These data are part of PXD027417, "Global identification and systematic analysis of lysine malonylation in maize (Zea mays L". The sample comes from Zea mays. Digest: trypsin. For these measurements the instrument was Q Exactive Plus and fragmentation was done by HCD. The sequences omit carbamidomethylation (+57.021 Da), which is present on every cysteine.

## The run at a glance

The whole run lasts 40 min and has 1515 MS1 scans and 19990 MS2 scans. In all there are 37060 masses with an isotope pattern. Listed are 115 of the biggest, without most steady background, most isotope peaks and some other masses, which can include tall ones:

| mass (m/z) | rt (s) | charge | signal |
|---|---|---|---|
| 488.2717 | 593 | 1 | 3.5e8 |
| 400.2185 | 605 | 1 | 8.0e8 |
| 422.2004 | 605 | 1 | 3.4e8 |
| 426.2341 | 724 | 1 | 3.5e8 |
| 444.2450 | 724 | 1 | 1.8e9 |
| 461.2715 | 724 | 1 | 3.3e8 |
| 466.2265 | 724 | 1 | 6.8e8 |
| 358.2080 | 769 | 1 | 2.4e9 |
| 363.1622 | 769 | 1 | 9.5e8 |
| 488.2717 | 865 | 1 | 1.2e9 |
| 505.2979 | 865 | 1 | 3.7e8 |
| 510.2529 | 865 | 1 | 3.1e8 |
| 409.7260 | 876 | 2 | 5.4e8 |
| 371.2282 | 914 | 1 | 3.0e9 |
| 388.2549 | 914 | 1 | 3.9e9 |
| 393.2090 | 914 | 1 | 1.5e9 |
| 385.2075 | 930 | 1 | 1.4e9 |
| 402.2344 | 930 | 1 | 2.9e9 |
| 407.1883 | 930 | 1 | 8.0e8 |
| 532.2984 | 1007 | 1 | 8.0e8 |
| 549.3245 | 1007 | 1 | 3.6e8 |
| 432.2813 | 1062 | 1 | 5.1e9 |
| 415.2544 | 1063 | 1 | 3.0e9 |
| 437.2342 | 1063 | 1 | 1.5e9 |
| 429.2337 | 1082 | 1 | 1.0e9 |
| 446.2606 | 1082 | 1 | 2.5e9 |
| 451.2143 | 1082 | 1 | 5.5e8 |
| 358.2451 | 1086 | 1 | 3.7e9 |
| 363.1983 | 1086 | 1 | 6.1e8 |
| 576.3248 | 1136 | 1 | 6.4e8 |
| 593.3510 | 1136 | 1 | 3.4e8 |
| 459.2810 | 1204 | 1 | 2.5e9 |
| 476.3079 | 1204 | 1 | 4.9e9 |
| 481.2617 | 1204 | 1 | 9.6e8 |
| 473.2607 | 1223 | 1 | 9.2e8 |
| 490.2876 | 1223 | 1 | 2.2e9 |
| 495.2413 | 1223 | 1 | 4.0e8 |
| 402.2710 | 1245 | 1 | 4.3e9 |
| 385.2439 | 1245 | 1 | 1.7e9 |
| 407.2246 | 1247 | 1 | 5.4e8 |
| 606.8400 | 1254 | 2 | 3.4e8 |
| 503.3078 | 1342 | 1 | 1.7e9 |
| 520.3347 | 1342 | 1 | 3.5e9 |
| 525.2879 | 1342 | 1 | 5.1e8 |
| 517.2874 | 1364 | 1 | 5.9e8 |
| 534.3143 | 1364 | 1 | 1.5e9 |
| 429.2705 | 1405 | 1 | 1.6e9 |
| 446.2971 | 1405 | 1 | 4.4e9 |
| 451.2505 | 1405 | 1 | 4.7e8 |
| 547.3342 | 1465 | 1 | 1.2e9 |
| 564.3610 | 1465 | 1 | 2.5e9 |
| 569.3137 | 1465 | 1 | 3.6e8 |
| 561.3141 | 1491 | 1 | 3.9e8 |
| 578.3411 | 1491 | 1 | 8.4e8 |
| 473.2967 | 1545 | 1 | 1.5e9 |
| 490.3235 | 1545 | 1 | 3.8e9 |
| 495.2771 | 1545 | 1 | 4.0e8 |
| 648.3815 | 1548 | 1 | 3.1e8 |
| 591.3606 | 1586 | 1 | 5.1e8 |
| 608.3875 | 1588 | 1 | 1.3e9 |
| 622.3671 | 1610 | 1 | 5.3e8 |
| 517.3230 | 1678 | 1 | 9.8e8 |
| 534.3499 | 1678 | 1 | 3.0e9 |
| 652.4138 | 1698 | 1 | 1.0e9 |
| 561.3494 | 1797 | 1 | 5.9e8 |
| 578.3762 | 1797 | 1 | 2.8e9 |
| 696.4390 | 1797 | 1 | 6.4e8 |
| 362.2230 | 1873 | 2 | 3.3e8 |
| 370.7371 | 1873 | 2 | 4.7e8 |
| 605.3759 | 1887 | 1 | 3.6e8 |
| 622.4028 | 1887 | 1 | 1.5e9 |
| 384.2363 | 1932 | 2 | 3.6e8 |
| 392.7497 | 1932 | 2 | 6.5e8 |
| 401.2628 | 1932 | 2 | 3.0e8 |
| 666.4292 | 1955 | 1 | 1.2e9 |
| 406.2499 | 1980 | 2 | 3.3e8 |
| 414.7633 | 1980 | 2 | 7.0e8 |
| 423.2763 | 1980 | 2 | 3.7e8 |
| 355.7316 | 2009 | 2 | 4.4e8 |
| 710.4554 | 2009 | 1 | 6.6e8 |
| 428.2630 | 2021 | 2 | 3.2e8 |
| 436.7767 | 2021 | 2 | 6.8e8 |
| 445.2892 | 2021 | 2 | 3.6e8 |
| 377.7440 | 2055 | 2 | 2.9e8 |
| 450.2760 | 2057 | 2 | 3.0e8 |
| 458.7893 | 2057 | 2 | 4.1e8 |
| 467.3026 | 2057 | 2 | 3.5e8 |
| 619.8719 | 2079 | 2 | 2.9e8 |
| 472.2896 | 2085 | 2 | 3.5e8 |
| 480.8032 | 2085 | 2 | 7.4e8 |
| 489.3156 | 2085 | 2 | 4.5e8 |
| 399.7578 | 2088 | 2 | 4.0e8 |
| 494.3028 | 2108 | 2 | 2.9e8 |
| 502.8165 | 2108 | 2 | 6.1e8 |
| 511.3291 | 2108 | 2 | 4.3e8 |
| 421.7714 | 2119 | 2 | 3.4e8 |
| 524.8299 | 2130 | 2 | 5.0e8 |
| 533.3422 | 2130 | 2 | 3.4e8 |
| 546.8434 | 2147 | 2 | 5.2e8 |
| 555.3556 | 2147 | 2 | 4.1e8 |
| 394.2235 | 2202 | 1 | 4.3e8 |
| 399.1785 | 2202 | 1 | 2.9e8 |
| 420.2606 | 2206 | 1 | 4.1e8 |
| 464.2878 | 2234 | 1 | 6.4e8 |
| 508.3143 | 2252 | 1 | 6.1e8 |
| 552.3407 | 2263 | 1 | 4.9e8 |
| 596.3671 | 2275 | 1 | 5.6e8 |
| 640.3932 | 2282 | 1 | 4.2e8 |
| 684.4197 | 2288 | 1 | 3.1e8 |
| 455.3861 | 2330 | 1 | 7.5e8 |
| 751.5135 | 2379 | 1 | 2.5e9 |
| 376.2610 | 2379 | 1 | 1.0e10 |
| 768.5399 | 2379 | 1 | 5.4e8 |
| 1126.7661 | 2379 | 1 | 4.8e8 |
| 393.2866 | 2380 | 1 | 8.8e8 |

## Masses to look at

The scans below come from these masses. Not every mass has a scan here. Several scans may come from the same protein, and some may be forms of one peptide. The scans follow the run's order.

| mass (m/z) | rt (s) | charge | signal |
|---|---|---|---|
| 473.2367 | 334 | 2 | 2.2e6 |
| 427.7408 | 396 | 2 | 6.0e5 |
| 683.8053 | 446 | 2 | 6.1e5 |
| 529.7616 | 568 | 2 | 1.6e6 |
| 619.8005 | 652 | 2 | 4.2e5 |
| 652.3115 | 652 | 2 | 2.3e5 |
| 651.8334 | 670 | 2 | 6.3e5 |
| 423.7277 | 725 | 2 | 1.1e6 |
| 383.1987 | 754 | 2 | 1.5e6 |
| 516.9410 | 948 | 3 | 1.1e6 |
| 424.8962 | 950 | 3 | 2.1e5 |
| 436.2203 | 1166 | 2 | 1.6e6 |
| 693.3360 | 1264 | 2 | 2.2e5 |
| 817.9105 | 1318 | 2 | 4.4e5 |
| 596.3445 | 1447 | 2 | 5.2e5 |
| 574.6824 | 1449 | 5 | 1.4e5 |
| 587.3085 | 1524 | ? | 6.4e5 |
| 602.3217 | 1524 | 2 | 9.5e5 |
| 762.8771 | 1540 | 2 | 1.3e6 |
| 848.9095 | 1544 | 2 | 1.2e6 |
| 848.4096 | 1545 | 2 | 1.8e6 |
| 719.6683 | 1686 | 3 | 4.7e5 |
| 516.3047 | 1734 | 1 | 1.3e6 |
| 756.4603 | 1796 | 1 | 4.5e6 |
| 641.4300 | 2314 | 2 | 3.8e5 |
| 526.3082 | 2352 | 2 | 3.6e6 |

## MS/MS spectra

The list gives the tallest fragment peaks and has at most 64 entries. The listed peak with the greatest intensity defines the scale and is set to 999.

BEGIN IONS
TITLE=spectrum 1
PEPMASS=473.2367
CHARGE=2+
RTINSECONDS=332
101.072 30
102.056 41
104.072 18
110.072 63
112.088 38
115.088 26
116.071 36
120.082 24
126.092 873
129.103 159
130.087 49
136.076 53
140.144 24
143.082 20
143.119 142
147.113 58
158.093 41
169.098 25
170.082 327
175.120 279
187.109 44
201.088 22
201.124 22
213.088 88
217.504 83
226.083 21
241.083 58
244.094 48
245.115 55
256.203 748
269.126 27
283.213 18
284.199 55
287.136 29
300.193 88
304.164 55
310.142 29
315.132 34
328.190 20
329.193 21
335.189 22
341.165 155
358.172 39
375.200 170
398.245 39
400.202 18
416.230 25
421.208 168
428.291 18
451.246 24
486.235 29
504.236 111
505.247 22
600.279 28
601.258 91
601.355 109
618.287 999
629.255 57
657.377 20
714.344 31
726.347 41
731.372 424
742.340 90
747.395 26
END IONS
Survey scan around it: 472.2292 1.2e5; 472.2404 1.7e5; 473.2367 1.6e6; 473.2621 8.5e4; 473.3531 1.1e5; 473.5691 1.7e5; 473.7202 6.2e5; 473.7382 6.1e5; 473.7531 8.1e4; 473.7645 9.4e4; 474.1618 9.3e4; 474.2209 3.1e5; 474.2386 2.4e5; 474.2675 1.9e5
Peak assignments: 175.120 -> y1, 304.164 -> y2, 375.200 -> y3, 618.287 -> y5, 731.372 -> y6, 328.190 -> b2, 158.093 -> y1-NH3, 287.136 -> y2-NH3, 358.172 -> y3-NH3, 486.235 -> y4-H2O, 600.279 -> y5-H2O, 601.258 -> y5-NH3, 714.344 -> y6-NH3, 187.109 -> a1, 300.193 -> a2, 315.132 -> int(NEA), 102.056 -> E immonium, 112.088 -> R-NH3 immonium
Call: K[+86.0004]LNEAER
Assignment confidence: 0.98
Other candidates: -
From: Hsp70-Hsp90 organizing protein 3 (ZEAMMB73_Zm00001d017401, A0A1D6HEP0)

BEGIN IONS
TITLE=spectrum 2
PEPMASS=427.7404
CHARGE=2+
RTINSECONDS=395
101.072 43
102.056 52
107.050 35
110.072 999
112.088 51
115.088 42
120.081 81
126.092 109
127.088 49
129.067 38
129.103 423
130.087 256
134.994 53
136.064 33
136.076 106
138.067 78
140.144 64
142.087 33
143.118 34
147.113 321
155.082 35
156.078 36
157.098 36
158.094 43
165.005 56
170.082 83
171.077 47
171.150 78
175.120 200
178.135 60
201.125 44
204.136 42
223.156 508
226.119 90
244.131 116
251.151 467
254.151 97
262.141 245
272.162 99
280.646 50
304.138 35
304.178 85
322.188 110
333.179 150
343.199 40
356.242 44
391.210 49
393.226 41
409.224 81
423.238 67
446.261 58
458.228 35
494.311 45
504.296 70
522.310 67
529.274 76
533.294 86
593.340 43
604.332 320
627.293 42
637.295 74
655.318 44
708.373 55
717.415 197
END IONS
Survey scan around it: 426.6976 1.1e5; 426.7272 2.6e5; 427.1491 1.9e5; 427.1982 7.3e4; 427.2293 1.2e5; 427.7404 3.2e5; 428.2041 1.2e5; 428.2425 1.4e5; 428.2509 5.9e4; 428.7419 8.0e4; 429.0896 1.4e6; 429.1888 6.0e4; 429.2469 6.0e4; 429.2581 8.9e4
Peak assignments: 147.113 -> y1, 262.141 -> y2, 333.179 -> y3, 446.261 -> y4, 533.294 -> y5, 604.332 -> y6, 717.415 -> y7, 251.151 -> b2, 322.188 -> b3, 409.224 -> b4, 522.310 -> b5, 593.340 -> b6, 708.373 -> b7, 129.103 -> y1-H2O, 130.087 -> y1-NH3, 244.131 -> y2-H2O, 304.178 -> b3-H2O, 391.210 -> b4-H2O, 504.296 -> b5-H2O, 223.156 -> a2, 494.311 -> a5, 201.125 -> int(SL), 254.151 -> int(LAS-H2O), 272.162 -> int(LAS), 343.199 -> int(ASLA), 110.072 -> H immonium
Call: HLASLADK
Assignment confidence: 0.99
Other candidates: -
From: Magnesium protoporphyrin IX methyltransferase chloroplastic (ZEAMMB73_Zm00001d036046, A0A1D6LKG8)

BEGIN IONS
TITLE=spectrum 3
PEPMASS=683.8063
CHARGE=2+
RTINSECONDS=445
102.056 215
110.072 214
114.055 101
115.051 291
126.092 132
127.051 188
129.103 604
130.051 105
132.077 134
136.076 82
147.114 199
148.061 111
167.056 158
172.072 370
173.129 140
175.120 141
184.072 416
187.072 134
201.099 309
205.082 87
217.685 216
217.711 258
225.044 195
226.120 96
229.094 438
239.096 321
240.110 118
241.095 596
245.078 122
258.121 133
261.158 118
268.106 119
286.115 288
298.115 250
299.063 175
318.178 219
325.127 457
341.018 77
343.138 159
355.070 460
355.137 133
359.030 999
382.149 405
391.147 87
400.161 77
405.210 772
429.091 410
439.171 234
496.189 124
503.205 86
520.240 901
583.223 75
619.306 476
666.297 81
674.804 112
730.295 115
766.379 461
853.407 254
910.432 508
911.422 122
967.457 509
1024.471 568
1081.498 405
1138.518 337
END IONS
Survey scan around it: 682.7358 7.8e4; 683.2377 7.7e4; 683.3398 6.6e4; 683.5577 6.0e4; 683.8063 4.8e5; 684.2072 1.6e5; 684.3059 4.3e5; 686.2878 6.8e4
Peak assignments: 147.114 -> y1, 261.158 -> y2, 318.178 -> y3, 405.210 -> y4, 520.240 -> y5, 619.306 -> y6, 766.379 -> y7, 853.407 -> y8, 910.432 -> y9, 967.457 -> y10, 1024.471 -> y11, 1081.498 -> y12, 1138.518 -> y13, 115.051 -> b2, 172.072 -> b3, 229.094 -> b4, 286.115 -> b5, 343.138 -> b6, 400.161 -> b7, 129.103 -> y1-H2O, 268.106 -> b5-H2O, 325.127 -> b6-H2O, 382.149 -> b7-H2O, 439.171 -> b8-H2O, 496.189 -> b9-H2O, 583.223 -> b10-H2O, 730.295 -> b11-H2O, 201.099 -> a4, 258.121 -> a5, 674.804 -> parent-H2O^2, 911.422 -> y9 13C
Call: GGGGGGGGGSFVDSGNK
Assignment confidence: 0.99
Other candidates: -
From: Ribonucleoprotein A, chloroplastic (ROC1_3, A0A3L6DZV5)

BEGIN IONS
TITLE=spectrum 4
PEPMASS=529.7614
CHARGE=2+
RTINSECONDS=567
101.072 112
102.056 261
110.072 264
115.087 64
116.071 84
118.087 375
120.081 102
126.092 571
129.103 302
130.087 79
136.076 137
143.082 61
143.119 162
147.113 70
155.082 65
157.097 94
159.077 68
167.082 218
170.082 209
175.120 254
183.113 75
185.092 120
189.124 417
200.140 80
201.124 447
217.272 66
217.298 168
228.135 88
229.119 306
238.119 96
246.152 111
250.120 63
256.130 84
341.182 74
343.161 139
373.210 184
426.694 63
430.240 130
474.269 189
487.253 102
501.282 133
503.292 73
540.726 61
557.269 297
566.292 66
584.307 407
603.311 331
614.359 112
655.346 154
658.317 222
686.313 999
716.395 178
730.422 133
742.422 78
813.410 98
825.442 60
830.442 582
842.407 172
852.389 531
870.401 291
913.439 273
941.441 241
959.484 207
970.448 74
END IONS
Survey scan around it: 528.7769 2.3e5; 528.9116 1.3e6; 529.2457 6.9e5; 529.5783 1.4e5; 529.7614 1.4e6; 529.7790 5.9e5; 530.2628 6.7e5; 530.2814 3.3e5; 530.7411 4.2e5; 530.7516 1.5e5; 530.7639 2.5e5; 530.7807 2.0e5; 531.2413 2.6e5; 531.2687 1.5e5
Peak assignments: 118.087 -> y1, 189.124 -> y2, 373.210 -> y4, 557.269 -> b5, 686.313 -> b6, 870.401 -> b8, 941.441 -> b9, 852.389 -> b8-H2O, 426.694 -> b8-H2O^2, 658.317 -> a6, 842.407 -> a8, 913.439 -> a9, 238.119 -> int(PSA-H2O), 256.130 -> int(PSA), 102.056 -> E immonium
Call: GRDVEEPSAV
Assignment confidence: 0.90
Other candidates: -
From: ATP-dependent Clp protease proteolytic subunit (B6TY18)

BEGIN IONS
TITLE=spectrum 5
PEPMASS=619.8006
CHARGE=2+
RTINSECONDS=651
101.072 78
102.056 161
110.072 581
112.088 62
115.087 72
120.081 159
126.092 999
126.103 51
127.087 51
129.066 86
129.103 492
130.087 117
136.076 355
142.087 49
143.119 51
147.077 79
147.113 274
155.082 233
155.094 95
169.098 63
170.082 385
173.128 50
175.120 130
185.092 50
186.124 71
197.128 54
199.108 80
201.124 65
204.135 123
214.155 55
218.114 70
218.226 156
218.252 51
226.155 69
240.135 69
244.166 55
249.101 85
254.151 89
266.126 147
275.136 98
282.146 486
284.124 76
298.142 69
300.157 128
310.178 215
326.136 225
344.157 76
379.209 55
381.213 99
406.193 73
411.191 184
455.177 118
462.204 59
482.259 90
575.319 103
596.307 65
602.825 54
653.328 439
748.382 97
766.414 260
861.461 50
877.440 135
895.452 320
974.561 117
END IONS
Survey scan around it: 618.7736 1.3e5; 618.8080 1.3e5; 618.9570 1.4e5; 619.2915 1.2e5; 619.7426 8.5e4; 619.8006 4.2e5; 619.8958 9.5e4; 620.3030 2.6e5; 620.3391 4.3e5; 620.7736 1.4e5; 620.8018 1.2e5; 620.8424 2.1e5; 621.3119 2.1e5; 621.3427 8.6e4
Peak assignments: 147.113 -> y1, 310.178 -> y2, 381.213 -> y3, 482.259 -> y4, 596.307 -> y5, 653.328 -> y6, 766.414 -> y7, 895.452 -> y8, 129.103 -> y1-H2O, 130.087 -> y1-NH3, 877.440 -> y8-H2O, 326.136 -> b2-H2O, 455.177 -> b3-H2O, 102.056 -> a1, 282.146 -> int(ELG-H2O), 300.157 -> int(ELG), 344.157 -> int(GNTA), 136.076 -> Y immonium
Call: EK[+86.0004]ELGNTAYK
Assignment confidence: 0.99
Other candidates: -
From: Hsp70-Hsp90 organizing protein 3 (ZEAMMB73_Zm00001d017401, A0A1D6HEP0)

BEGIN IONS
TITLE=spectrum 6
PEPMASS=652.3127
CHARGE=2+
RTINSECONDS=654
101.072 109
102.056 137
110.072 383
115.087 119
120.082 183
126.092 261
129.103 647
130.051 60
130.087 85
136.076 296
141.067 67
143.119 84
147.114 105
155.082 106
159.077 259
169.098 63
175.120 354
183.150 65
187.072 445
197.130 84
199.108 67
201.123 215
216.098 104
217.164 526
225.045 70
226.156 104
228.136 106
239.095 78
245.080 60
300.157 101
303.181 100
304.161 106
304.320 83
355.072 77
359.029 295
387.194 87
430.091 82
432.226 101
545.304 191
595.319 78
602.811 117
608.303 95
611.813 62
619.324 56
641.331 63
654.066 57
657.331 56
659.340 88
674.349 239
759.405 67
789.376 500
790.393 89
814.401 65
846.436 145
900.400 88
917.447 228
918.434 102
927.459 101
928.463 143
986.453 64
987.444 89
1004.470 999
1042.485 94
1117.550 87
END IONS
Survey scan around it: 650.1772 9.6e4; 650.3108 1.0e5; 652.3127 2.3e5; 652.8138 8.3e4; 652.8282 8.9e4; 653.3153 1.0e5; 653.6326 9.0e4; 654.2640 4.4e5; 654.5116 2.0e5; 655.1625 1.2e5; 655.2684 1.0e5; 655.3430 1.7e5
Peak assignments: 175.120 -> y1, 304.161 -> y2, 432.226 -> y3, 545.304 -> y4, 674.349 -> y5, 789.376 -> y6, 917.447 -> y7, 1004.470 -> y8, 1117.550 -> y9, 187.072 -> b2, 300.157 -> b3, 387.194 -> b4, 657.331 -> y5-NH3, 900.400 -> y7-NH3, 986.453 -> y8-H2O, 987.444 -> y8-NH3, 159.077 -> a2, 101.072 -> Q immonium, 102.056 -> E immonium, 790.393 -> y6 13C
Call: GEISQDELQER
Assignment confidence: 0.99
Other candidates: -
From: Hsp70-Hsp90 organizing protein 3 (ZEAMMB73_Zm00001d017401, A0A1D6HEP0)

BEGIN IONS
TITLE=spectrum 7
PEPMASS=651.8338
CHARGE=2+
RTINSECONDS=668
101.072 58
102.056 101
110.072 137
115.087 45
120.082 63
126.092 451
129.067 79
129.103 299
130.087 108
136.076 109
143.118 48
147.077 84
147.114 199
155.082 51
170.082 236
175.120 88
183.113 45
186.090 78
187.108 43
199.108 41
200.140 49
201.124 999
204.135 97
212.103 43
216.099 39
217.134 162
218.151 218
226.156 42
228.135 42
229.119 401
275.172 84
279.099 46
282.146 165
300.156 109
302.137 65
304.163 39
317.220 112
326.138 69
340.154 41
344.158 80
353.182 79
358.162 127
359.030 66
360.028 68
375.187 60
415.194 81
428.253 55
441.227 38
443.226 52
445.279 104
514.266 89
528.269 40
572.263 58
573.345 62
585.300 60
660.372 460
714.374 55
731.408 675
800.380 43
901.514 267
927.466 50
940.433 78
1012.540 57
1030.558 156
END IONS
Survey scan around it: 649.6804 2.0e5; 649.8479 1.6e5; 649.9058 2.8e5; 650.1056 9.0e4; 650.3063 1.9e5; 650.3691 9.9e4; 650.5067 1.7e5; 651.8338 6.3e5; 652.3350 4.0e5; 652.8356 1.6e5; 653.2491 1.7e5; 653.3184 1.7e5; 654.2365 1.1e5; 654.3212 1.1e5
Peak assignments: 147.114 -> y1, 218.151 -> y2, 317.220 -> y3, 445.279 -> y4, 660.372 -> y6, 731.408 -> y7, 229.119 -> b2, 358.162 -> b3, 572.263 -> b4, 129.103 -> y1-H2O, 130.087 -> y1-NH3, 200.140 -> y2-H2O, 428.253 -> y4-NH3, 340.154 -> b3-H2O, 201.124 -> a2, 216.099 -> int(SQ), 228.135 -> int(QV), 344.158 -> int(SQQ), 415.194 -> int(ASQQ), 443.226 -> int(SQQV), 528.269 -> int(LEK[+86.0004]A), 101.072 -> Q immonium, 102.056 -> E immonium
Call: DLEK[+86.0004]ASQQVAK
Assignment confidence: 0.99
Other candidates: -
From: Hydroxymethylglutaryl-CoA synthase (Zm00014a_016933, A0A3L6DFE9)

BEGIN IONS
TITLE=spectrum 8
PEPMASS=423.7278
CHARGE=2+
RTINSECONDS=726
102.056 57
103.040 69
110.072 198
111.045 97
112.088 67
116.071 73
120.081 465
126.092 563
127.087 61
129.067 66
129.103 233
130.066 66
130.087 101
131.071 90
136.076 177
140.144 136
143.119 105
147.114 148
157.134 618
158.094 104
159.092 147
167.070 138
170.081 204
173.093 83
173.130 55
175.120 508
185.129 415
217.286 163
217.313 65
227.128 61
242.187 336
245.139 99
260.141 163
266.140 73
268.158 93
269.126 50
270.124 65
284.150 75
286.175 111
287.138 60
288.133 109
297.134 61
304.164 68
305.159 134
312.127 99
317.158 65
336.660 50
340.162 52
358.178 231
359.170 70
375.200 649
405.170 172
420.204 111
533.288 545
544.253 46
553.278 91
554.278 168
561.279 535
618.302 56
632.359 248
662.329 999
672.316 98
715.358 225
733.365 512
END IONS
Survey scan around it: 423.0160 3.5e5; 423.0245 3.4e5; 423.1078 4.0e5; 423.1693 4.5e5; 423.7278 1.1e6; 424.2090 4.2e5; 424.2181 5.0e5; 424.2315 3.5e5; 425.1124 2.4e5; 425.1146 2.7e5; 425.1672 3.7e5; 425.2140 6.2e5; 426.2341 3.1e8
Peak assignments: 175.120 -> y1, 304.164 -> y2, 375.200 -> y3, 561.279 -> y4, 662.329 -> y5, 733.365 -> y6, 185.129 -> b2, 286.175 -> b3, 158.094 -> y1-NH3, 287.138 -> y2-NH3, 544.253 -> y4-NH3, 715.358 -> y6-H2O, 157.134 -> a2, 173.093 -> int(AT), 260.141 -> int(TW-CO), 270.124 -> int(TW-H2O), 288.133 -> int(TW), 359.170 -> int(ATW), 102.056 -> E immonium, 112.088 -> R-NH3 immonium, 159.092 -> W immonium
Call: LATWAER
Assignment confidence: 0.95
Other candidates: -
From: Glutathione S-transferase (B6U5G4)

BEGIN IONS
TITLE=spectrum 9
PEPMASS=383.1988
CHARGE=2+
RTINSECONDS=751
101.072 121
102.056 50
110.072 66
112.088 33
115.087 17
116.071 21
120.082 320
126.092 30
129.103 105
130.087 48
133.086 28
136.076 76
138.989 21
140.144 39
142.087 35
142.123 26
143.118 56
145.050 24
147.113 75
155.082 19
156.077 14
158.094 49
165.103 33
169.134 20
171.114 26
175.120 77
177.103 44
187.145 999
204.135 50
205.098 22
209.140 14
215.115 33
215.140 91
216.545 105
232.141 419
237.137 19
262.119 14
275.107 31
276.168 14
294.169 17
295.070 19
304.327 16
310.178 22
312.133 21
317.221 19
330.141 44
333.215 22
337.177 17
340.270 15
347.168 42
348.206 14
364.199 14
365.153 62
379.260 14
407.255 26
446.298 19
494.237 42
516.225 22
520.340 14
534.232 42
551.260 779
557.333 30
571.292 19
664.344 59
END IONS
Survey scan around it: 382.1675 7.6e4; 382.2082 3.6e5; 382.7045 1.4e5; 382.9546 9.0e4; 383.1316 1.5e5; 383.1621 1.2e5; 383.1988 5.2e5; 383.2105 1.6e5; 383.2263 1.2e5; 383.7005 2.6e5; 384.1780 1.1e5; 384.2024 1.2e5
Peak assignments: 175.120 -> y1, 232.141 -> y2, 347.168 -> y3, 494.237 -> y4, 551.260 -> y5, 664.344 -> y6, 215.140 -> b2, 158.094 -> y1-NH3, 215.115 -> y2-NH3, 330.141 -> y3-NH3, 534.232 -> y5-NH3, 187.145 -> a2, 143.118 -> int(LG-CO), 171.114 -> int(LG), 177.103 -> int(GF-CO), 205.098 -> int(GF), 112.088 -> R-NH3 immonium, 120.082 -> F immonium
Call: TLGFDGR
Assignment confidence: 0.99
Other candidates: -
From: Pyruvate, phosphate dikinase regulatory protein, chloroplastic (PDRP1, Q195N6)

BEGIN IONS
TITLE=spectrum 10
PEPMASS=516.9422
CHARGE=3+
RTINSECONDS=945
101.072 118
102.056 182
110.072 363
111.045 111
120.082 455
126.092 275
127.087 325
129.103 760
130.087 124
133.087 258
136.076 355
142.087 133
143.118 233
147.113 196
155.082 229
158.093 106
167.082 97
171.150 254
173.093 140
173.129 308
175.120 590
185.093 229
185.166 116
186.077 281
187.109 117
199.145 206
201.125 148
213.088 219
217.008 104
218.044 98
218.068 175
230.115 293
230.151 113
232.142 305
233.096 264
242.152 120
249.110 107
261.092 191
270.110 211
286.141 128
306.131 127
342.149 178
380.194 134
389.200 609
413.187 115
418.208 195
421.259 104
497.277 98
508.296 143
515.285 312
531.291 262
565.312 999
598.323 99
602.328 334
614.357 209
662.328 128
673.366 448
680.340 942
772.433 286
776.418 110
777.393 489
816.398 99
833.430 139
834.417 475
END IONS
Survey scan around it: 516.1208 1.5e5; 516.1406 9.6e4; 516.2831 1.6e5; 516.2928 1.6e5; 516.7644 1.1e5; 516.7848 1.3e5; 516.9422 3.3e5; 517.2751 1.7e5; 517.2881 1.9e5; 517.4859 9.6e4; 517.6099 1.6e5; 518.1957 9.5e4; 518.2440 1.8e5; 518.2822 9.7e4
Peak assignments: 175.120 -> y1, 421.259 -> y3, 508.296 -> y4, 565.312 -> y5, 680.340 -> y6, 777.393 -> y7, 389.200 -> y7^2, 834.417 -> y8, 230.151 -> b2, 515.285 -> b5, 614.357 -> b6, 158.093 -> y1-NH3, 662.328 -> y6-H2O, 380.194 -> y7-H2O^2, 816.398 -> y8-H2O, 497.277 -> b5-H2O, 270.110 -> int(GPD), 286.141 -> int(AVD), 120.082 -> F immonium
Call: TKAVDVTGPDGSFVR
Assignment confidence: 0.99
Other candidates: -
From: Proteasome subunit beta type-6 (B4FNK1)

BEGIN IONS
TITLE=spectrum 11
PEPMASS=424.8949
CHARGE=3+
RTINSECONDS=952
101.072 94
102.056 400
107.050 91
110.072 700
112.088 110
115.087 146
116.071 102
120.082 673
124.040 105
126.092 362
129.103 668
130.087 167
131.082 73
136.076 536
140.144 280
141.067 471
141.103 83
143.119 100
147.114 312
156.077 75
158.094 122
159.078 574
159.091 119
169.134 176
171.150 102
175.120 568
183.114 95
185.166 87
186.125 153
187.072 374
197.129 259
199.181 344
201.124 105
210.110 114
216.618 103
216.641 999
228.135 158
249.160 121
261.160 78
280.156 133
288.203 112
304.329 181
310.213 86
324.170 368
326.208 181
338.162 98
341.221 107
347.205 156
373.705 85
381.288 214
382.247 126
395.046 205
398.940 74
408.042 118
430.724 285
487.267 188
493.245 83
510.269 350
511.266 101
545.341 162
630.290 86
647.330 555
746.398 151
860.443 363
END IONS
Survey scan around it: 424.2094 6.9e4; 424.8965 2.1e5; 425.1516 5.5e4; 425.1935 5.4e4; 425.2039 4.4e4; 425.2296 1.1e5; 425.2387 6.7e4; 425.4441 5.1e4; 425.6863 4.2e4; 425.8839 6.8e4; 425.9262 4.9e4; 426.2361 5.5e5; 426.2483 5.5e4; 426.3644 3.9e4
Peak assignments: 175.120 -> y1, 347.205 -> y3, 510.269 -> y4, 647.330 -> y5, 324.170 -> y5^2, 746.398 -> y6, 373.705 -> y6^2, 860.443 -> y7, 430.724 -> y7^2, 487.267 -> y8^2, 187.072 -> b2, 158.094 -> y1-NH3, 493.245 -> y4-NH3, 159.078 -> a2, 341.221 -> int(LIN), 102.056 -> E immonium, 110.072 -> H immonium, 112.088 -> R-NH3 immonium, 136.076 -> Y immonium, 511.266 -> y4 13C
Call: GELINVHYTAR
Assignment confidence: 0.99
Other candidates: -
From: peptidylprolyl isomerase (PNSL4, A0A3L6EV91)

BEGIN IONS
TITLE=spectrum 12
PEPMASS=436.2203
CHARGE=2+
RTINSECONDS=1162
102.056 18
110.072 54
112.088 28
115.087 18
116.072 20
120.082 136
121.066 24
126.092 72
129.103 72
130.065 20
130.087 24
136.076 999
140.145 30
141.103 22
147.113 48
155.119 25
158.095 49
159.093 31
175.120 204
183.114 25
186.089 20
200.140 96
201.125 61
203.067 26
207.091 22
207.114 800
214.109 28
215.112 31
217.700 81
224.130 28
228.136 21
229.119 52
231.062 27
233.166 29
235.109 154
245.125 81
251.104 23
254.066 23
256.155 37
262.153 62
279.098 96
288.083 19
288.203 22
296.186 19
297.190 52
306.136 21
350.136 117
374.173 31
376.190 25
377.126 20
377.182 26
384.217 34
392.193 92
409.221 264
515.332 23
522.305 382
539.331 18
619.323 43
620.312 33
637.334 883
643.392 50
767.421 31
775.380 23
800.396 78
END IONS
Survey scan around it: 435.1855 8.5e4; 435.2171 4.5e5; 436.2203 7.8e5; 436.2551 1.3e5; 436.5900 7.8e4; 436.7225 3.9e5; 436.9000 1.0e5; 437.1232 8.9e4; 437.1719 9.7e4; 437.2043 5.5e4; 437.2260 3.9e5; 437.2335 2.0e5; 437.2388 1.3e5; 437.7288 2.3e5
Peak assignments: 175.120 -> y1, 262.153 -> y2, 409.221 -> y3, 522.305 -> y4, 637.334 -> y5, 800.396 -> y6, 235.109 -> b2, 350.136 -> b3, 158.095 -> y1-NH3, 245.125 -> y2-NH3, 392.193 -> y3-NH3, 619.323 -> y5-H2O, 620.312 -> y5-NH3, 207.114 -> a2, 201.125 -> int(DI-CO), 229.119 -> int(DI), 251.104 -> int(YD-CO), 279.098 -> int(YD), 376.190 -> int(DIF), 112.088 -> R-NH3 immonium, 120.082 -> F immonium, 136.076 -> Y immonium
Call: AYDIFSR
Assignment confidence: 0.99
Other candidates: -
From: ATP-dependent Clp protease proteolytic subunit (B6TY18)

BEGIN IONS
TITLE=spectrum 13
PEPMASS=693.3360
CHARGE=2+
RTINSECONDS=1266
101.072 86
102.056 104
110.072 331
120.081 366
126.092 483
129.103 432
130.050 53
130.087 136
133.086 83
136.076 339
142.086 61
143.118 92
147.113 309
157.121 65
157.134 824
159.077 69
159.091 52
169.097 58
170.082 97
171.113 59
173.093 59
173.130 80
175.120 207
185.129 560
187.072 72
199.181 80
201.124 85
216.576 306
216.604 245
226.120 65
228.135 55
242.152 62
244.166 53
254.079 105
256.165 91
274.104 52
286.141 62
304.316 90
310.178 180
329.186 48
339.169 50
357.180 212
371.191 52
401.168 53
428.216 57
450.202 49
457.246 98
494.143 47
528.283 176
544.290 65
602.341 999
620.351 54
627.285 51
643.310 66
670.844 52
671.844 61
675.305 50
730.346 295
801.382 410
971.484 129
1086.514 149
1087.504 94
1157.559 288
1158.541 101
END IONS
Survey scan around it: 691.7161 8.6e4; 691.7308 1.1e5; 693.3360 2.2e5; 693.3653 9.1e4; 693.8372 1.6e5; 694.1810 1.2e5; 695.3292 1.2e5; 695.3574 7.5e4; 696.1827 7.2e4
Peak assignments: 147.113 -> y1, 310.178 -> y2, 457.246 -> y3, 528.283 -> y4, 643.310 -> y5, 730.346 -> y6, 801.382 -> y7, 185.129 -> b2, 256.165 -> b3, 371.191 -> b4, 129.103 -> y1-H2O, 130.087 -> y1-NH3, 157.134 -> a2, 274.104 -> int(ASD), 401.168 -> int(ADK[+86.0004]), 120.081 -> F immonium, 136.076 -> Y immonium
Call: ALADK[+86.0004]ASDAFYK
Assignment confidence: 0.99
Other candidates: -
From: Hypersensitive induced reaction3 (ZEAMMB73_Zm00001d039173, A0A1D6ME97)

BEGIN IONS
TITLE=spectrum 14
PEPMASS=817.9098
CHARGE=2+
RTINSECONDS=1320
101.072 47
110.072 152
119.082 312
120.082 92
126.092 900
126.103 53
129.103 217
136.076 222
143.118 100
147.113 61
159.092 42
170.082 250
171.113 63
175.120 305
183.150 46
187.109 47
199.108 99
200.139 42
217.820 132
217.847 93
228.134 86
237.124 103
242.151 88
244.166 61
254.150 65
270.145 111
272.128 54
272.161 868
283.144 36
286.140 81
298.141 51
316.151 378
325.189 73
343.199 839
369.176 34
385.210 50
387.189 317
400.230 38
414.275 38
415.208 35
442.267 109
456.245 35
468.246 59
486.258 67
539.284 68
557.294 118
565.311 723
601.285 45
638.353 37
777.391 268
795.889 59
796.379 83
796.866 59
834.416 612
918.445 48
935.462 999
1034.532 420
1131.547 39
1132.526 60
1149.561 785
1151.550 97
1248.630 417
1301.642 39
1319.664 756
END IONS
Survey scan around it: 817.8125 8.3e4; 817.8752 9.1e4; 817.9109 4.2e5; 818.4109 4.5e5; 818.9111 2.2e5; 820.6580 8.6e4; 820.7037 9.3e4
Compared with scan 10, the neutral mass is about 86.00 Da heavier. Shared peaks include that scan's y1, y5, y7 and y8. Moved by the same mass: that scan's b2 to 316.151, b5 to 601.285.
Peak assignments: 175.120 -> y1, 565.311 -> y5, 777.391 -> y7, 834.416 -> y8, 935.462 -> y9, 1034.532 -> y10, 1149.561 -> y11, 1248.630 -> y12, 1319.664 -> y13, 316.151 -> b2, 387.189 -> b3, 486.258 -> b4, 601.285 -> b5, 1131.547 -> y11-H2O, 1132.526 -> y11-NH3, 1301.642 -> y13-H2O, 298.141 -> b2-H2O, 369.176 -> b3-H2O, 143.118 -> int(AV-CO), 171.113 -> int(AV), 286.140 -> int(K[+86.0004]A), 385.210 -> int(K[+86.0004]AV), 120.082 -> F immonium
Call: TK[+86.0004]AVDVTGPDGSFVR
Assignment confidence: 0.99
Other candidates: -
From: Proteasome subunit beta type-6 (B4FNK1)

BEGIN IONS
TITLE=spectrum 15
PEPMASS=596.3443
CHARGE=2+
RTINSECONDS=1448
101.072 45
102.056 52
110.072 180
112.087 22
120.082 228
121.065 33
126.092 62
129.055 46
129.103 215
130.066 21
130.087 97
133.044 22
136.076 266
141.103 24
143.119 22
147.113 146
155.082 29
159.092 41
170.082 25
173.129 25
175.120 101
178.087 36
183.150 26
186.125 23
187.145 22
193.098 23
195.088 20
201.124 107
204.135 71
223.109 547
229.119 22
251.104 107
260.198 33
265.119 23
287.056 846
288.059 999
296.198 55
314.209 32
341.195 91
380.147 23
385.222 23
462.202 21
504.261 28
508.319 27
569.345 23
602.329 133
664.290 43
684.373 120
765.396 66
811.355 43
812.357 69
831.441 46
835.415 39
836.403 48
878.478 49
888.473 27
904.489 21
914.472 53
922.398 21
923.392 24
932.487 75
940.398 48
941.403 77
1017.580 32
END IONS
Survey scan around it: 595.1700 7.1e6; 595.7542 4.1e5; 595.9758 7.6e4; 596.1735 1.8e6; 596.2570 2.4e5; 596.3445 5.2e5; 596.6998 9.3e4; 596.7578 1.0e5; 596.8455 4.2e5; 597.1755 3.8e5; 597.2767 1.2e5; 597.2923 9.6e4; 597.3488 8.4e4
Peak assignments: 147.113 -> y1, 260.198 -> y2, 508.319 -> y4, 385.222 -> b3, 569.345 -> b5, 684.373 -> b6, 831.441 -> b7, 932.487 -> b8, 129.103 -> y1-H2O, 130.087 -> y1-NH3, 904.489 -> y8-H2O, 914.472 -> b8-H2O, 112.087 -> R-NH3 immonium, 120.082 -> F immonium
Call: RIDAIDFTIK
Assignment confidence: 0.99
Other candidates: -
From: Pyruvate, phosphate dikinase regulatory protein, chloroplastic (PDRP1, Q195N6)

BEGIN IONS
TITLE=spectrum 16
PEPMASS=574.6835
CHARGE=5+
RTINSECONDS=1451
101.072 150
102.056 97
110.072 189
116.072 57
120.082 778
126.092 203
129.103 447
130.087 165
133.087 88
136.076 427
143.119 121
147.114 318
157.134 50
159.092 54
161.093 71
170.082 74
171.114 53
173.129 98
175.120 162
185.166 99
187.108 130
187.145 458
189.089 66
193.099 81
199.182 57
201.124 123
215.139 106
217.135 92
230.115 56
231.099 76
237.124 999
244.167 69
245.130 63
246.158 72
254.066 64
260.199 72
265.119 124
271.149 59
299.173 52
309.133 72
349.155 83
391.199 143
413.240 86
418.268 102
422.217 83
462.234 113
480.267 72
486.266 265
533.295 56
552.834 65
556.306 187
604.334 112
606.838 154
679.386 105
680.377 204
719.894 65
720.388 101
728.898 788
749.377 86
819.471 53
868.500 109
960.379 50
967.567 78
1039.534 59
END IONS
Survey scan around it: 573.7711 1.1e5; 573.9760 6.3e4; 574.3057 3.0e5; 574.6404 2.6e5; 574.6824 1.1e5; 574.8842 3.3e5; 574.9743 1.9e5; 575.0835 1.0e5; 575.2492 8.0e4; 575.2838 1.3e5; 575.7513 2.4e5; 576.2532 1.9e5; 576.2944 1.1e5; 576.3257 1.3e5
Peak assignments: -
Call: no reliable match

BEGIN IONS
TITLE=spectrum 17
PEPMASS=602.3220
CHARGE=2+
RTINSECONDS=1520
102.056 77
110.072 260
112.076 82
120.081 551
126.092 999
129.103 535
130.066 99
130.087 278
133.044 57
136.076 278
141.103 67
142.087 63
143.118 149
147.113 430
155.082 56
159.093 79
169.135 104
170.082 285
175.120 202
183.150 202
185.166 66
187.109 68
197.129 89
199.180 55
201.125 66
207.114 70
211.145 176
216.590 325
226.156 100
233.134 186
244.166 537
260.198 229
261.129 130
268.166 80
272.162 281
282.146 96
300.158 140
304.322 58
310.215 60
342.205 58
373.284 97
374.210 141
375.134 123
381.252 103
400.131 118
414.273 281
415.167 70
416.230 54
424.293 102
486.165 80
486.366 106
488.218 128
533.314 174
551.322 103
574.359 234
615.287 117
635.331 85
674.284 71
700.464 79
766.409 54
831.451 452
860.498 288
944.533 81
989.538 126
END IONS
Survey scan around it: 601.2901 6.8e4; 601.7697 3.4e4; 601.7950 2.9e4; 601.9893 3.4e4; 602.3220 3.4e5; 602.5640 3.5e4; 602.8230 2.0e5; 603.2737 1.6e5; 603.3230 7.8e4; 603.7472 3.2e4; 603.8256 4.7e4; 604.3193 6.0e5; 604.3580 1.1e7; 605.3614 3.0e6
Peak assignments: 147.113 -> y1, 260.198 -> y2, 373.284 -> y3, 486.366 -> y4, 700.464 -> y6, 860.498 -> y7, 989.538 -> y8, 129.103 -> y1-H2O, 130.087 -> y1-NH3, 486.165 -> b3-H2O, 187.109 -> a1, 102.056 -> E immonium, 133.044 -> C(cam) immonium
Call: K[+86.0004]ECVDLLLK
Assignment confidence: 0.98
Other candidates: -
From: Ankyrin repeat domain-containing protein 2A (AKR2A_1, A0A3L6DXY6)

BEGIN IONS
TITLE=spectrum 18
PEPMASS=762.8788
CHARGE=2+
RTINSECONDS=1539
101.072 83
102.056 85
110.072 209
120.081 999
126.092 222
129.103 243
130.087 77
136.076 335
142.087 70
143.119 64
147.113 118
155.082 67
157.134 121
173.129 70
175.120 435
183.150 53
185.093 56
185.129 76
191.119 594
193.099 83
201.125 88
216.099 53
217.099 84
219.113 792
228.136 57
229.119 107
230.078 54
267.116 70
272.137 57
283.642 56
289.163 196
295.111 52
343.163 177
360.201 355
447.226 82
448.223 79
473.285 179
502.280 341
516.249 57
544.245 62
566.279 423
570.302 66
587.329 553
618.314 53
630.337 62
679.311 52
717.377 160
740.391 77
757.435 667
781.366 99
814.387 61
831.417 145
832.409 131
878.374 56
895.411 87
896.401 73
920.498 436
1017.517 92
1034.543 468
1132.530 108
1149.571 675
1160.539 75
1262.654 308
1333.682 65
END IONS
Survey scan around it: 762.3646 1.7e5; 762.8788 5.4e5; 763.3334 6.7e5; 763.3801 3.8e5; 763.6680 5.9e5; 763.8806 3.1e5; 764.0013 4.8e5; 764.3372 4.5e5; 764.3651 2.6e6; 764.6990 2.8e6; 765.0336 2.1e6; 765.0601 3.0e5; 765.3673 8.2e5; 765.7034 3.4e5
Peak assignments: 175.120 -> y1, 289.163 -> y2, 360.201 -> y3, 473.285 -> y4, 587.329 -> y5, 219.113 -> b2, 447.226 -> b4, 272.137 -> y2-NH3, 570.302 -> y5-NH3, 544.245 -> b5-NH3, 191.119 -> a2, 157.134 -> int(AL-CO), 185.129 -> int(AL), 201.125 -> int(LD-CO), 228.136 -> int(NL), 229.119 -> int(LD), 230.078 -> int(DN), 343.163 -> int(LDN), 120.081 -> F immonium, 136.076 -> Y immonium
Call: FALDNYK[+86.0004]NLANR
Assignment confidence: 0.95
Other candidates: -
From: Probable voltage-gated potassium channel subunit beta (LOC100280467, B6SGM5)

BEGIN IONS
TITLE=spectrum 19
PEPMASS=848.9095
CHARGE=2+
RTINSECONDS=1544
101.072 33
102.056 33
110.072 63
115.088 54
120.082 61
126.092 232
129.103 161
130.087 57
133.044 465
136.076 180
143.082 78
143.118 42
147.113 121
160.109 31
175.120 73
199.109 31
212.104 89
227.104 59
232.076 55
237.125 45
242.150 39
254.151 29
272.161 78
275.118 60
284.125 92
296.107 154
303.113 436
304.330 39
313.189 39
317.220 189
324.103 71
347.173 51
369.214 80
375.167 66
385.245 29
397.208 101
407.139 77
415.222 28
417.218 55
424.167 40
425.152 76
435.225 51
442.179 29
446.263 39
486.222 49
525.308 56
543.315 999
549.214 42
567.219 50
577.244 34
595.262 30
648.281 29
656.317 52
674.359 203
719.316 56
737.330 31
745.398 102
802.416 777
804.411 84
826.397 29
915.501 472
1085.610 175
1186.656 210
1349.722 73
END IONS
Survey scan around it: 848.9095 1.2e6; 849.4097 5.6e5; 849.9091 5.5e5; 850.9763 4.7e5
Peak assignments: 147.113 -> y1, 317.220 -> y3, 446.263 -> y4, 543.315 -> y5, 674.359 -> y6, 745.398 -> y7, 802.416 -> y8, 915.501 -> y9, 143.082 -> b2, 303.113 -> b3, 129.103 -> y1-H2O, 130.087 -> y1-NH3, 525.308 -> y5-H2O, 549.214 -> b5-H2O, 115.088 -> a2, 275.118 -> a3, 199.109 -> int(PE-CO), 227.104 -> int(PE), 232.076 -> int(AC), 242.150 -> int(LGA), 284.125 -> int(PEG), 296.107 -> int(CY-CO), 324.103 -> int(CY), 397.208 -> int(PEGL), 407.139 -> int(CYT-H2O), 425.152 -> int(CYT), 102.056 -> E immonium, 133.044 -> C(cam) immonium, 136.076 -> Y immonium
Call: AACYTK[+86.0004]LGAMPEGLK via the M+1 peak
Assignment confidence: 0.90
Other candidates: -
From: Hsp70-Hsp90 organizing protein 3 (ZEAMMB73_Zm00001d017401, A0A1D6HEP0)

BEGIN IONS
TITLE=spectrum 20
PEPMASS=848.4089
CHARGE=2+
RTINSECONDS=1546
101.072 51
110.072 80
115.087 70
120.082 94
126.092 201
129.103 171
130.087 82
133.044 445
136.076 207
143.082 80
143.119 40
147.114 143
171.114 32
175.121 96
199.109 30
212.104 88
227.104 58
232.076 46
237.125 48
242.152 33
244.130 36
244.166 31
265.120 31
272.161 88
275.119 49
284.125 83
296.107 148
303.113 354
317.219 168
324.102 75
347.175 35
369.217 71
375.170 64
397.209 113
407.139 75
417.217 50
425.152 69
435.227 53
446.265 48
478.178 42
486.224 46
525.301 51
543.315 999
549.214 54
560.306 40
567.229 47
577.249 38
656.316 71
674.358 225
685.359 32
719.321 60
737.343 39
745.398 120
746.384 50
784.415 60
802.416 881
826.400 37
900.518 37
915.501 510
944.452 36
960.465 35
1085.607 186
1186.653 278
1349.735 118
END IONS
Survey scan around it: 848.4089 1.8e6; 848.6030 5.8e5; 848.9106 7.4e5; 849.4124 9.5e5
Peak assignments: 147.114 -> y1, 317.219 -> y3, 446.265 -> y4, 543.315 -> y5, 674.358 -> y6, 745.398 -> y7, 802.416 -> y8, 915.501 -> y9, 143.082 -> b2, 303.113 -> b3, 567.229 -> b5, 129.103 -> y1-H2O, 130.087 -> y1-NH3, 525.301 -> y5-H2O, 549.214 -> b5-H2O, 115.087 -> a2, 275.119 -> a3, 143.119 -> int(LG-CO), 171.114 -> int(LG), 199.109 -> int(PE-CO), 227.104 -> int(PE), 232.076 -> int(AC), 237.125 -> int(YT-CO), 242.152 -> int(LGA), 265.120 -> int(YT), 284.125 -> int(PEG), 296.107 -> int(CY-CO), 324.102 -> int(CY), 397.209 -> int(PEGL), 407.139 -> int(CYT-H2O), 425.152 -> int(CYT), 133.044 -> C(cam) immonium, 136.076 -> Y immonium
Call: AACYTK[+86.0004]LGAMPEGLK
Assignment confidence: 0.99
Other candidates: -
From: Hsp70-Hsp90 organizing protein 3 (ZEAMMB73_Zm00001d017401, A0A1D6HEP0)

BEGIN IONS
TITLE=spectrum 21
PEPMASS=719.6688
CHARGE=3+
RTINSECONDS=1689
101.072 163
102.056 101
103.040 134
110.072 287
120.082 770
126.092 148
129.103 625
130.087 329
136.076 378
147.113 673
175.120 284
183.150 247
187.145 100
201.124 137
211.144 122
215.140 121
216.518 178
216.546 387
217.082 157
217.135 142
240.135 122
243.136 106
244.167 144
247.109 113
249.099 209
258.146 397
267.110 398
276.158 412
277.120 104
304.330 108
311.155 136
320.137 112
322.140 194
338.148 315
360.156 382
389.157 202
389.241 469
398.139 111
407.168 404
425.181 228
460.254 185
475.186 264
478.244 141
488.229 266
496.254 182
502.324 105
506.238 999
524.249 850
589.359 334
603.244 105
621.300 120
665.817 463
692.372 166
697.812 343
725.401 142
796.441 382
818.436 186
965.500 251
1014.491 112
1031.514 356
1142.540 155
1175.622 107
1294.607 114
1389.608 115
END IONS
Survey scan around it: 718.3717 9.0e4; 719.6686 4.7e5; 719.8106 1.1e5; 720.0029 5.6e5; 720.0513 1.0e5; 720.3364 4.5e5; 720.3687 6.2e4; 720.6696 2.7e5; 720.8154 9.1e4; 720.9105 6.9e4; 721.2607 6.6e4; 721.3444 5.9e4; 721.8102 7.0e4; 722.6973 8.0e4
Peak assignments: -
Call: unidentified

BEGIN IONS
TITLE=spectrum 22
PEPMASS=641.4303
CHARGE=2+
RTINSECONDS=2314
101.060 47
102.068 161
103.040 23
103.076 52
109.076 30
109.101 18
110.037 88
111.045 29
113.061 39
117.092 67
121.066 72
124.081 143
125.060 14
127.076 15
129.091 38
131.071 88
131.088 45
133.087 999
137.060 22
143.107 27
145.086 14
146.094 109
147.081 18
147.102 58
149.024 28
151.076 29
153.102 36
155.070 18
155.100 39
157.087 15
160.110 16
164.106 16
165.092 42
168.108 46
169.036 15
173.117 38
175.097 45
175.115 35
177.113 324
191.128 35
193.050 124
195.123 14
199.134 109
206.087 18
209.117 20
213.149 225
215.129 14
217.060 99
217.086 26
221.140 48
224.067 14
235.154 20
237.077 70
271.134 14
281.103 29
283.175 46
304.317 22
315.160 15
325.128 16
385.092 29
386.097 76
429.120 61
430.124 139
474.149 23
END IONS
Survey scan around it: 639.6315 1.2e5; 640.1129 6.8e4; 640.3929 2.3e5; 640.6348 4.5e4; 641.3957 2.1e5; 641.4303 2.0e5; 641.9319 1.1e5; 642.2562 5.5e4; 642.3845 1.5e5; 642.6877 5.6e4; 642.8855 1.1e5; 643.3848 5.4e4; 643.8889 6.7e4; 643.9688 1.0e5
Peak assignments: -
Call: unidentified

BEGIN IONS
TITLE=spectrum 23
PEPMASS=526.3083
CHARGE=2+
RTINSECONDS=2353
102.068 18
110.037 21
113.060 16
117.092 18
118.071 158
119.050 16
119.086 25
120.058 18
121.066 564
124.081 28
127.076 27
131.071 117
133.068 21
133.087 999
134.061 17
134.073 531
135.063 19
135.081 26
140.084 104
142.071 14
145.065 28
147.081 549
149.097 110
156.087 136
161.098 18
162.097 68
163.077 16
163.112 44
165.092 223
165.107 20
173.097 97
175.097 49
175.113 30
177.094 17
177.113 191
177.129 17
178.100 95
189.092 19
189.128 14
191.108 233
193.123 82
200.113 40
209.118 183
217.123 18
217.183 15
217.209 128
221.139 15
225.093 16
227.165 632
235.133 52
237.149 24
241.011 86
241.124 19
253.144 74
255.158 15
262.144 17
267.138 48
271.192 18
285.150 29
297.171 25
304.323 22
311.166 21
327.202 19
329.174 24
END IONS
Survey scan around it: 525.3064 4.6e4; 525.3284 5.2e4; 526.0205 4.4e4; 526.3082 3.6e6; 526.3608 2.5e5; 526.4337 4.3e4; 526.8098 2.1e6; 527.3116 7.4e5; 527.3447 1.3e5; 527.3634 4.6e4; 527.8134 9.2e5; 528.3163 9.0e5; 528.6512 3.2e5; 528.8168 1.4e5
Peak assignments: -
Call: unassigned

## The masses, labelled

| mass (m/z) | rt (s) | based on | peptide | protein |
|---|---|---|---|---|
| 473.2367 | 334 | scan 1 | K[+86.0004]LNEAER | Hsp70-Hsp90 organizing protein 3 (A0A1D6HEP0) |
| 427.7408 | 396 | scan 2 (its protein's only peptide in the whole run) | HLASLADK | Magnesium protoporphyrin IX methyltransferase chloroplastic (A0A1D6LKG8) (rests on one peptide) |
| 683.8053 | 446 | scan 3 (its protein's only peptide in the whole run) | GGGGGGGGGSFVDSGNK | Ribonucleoprotein A, chloroplastic (A0A3L6DZV5) (rests on one peptide) |
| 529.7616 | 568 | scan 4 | GRDVEEPSAV | ATP-dependent Clp protease proteolytic subunit (B6TY18) |
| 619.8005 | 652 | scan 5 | EK[+86.0004]ELGNTAYK | Hsp70-Hsp90 organizing protein 3 (A0A1D6HEP0) |
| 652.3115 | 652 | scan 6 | GEISQDELQER | Hsp70-Hsp90 organizing protein 3 (A0A1D6HEP0) |
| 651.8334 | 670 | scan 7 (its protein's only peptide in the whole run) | DLEK[+86.0004]ASQQVAK | Hydroxymethylglutaryl-CoA synthase (A0A3L6DFE9) (rests on one peptide) |
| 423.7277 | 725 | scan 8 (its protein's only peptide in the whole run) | LATWAER | Glutathione S-transferase (B6U5G4) (rests on one peptide) |
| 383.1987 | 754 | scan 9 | TLGFDGR | PDRP1 |
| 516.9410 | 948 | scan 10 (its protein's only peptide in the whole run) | TKAVDVTGPDGSFVR | Proteasome subunit beta type-6 (B4FNK1) (rests on one peptide) |
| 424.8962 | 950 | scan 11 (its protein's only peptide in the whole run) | GELINVHYTAR | PNSL4 (rests on one peptide) |
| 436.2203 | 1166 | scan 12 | AYDIFSR | ATP-dependent Clp protease proteolytic subunit (B6TY18) |
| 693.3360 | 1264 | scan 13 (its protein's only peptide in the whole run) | ALADK[+86.0004]ASDAFYK | Hypersensitive induced reaction3 (A0A1D6ME97) (rests on one peptide) |
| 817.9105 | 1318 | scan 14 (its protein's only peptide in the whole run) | TK[+86.0004]AVDVTGPDGSFVR | Proteasome subunit beta type-6 (B4FNK1) (rests on one peptide) |
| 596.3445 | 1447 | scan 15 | RIDAIDFTIK | PDRP1 |
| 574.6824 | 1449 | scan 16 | unassigned | - |
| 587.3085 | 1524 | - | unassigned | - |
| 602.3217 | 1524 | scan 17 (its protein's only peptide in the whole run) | K[+86.0004]ECVDLLLK | Ankyrin repeat domain-containing protein 2A (A0A3L6DXY6) (rests on one peptide) |
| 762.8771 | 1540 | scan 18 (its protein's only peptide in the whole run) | FALDNYK[+86.0004]NLANR | Probable voltage-gated potassium channel subunit beta (B6SGM5) (rests on one peptide) |
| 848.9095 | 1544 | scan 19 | AACYTK[+86.0004]LGAMPEGLK via the M+1 peak | Hsp70-Hsp90 organizing protein 3 (A0A1D6HEP0) |
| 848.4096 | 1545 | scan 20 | AACYTK[+86.0004]LGAMPEGLK | Hsp70-Hsp90 organizing protein 3 (A0A1D6HEP0) |
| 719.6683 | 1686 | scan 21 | unassigned | - |
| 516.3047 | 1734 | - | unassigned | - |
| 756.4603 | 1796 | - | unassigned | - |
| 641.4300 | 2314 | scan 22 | unassigned | - |
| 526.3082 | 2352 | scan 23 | unassigned | - |

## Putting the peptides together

- Scans 1, 5, 6, 19 and 20: 4 peptides of Hsp70-Hsp90 organizing protein 3 (ZEAMMB73_Zm00001d017401, A0A1D6HEP0). These scans cover residues 342-351, 456-462, 534-548 and 614-624 of its 682 residues.
- Scans 4 and 12: 2 peptides of ATP-dependent Clp protease proteolytic subunit (B6TY18). These scans cover residues 91-97 and 293-302 of its 302 residues.
- Scans 9 and 15: 2 peptides of Pyruvate, phosphate dikinase regulatory protein, chloroplastic (PDRP1, Q195N6). These scans cover residues 265-274 and 356-362 of its 426 residues.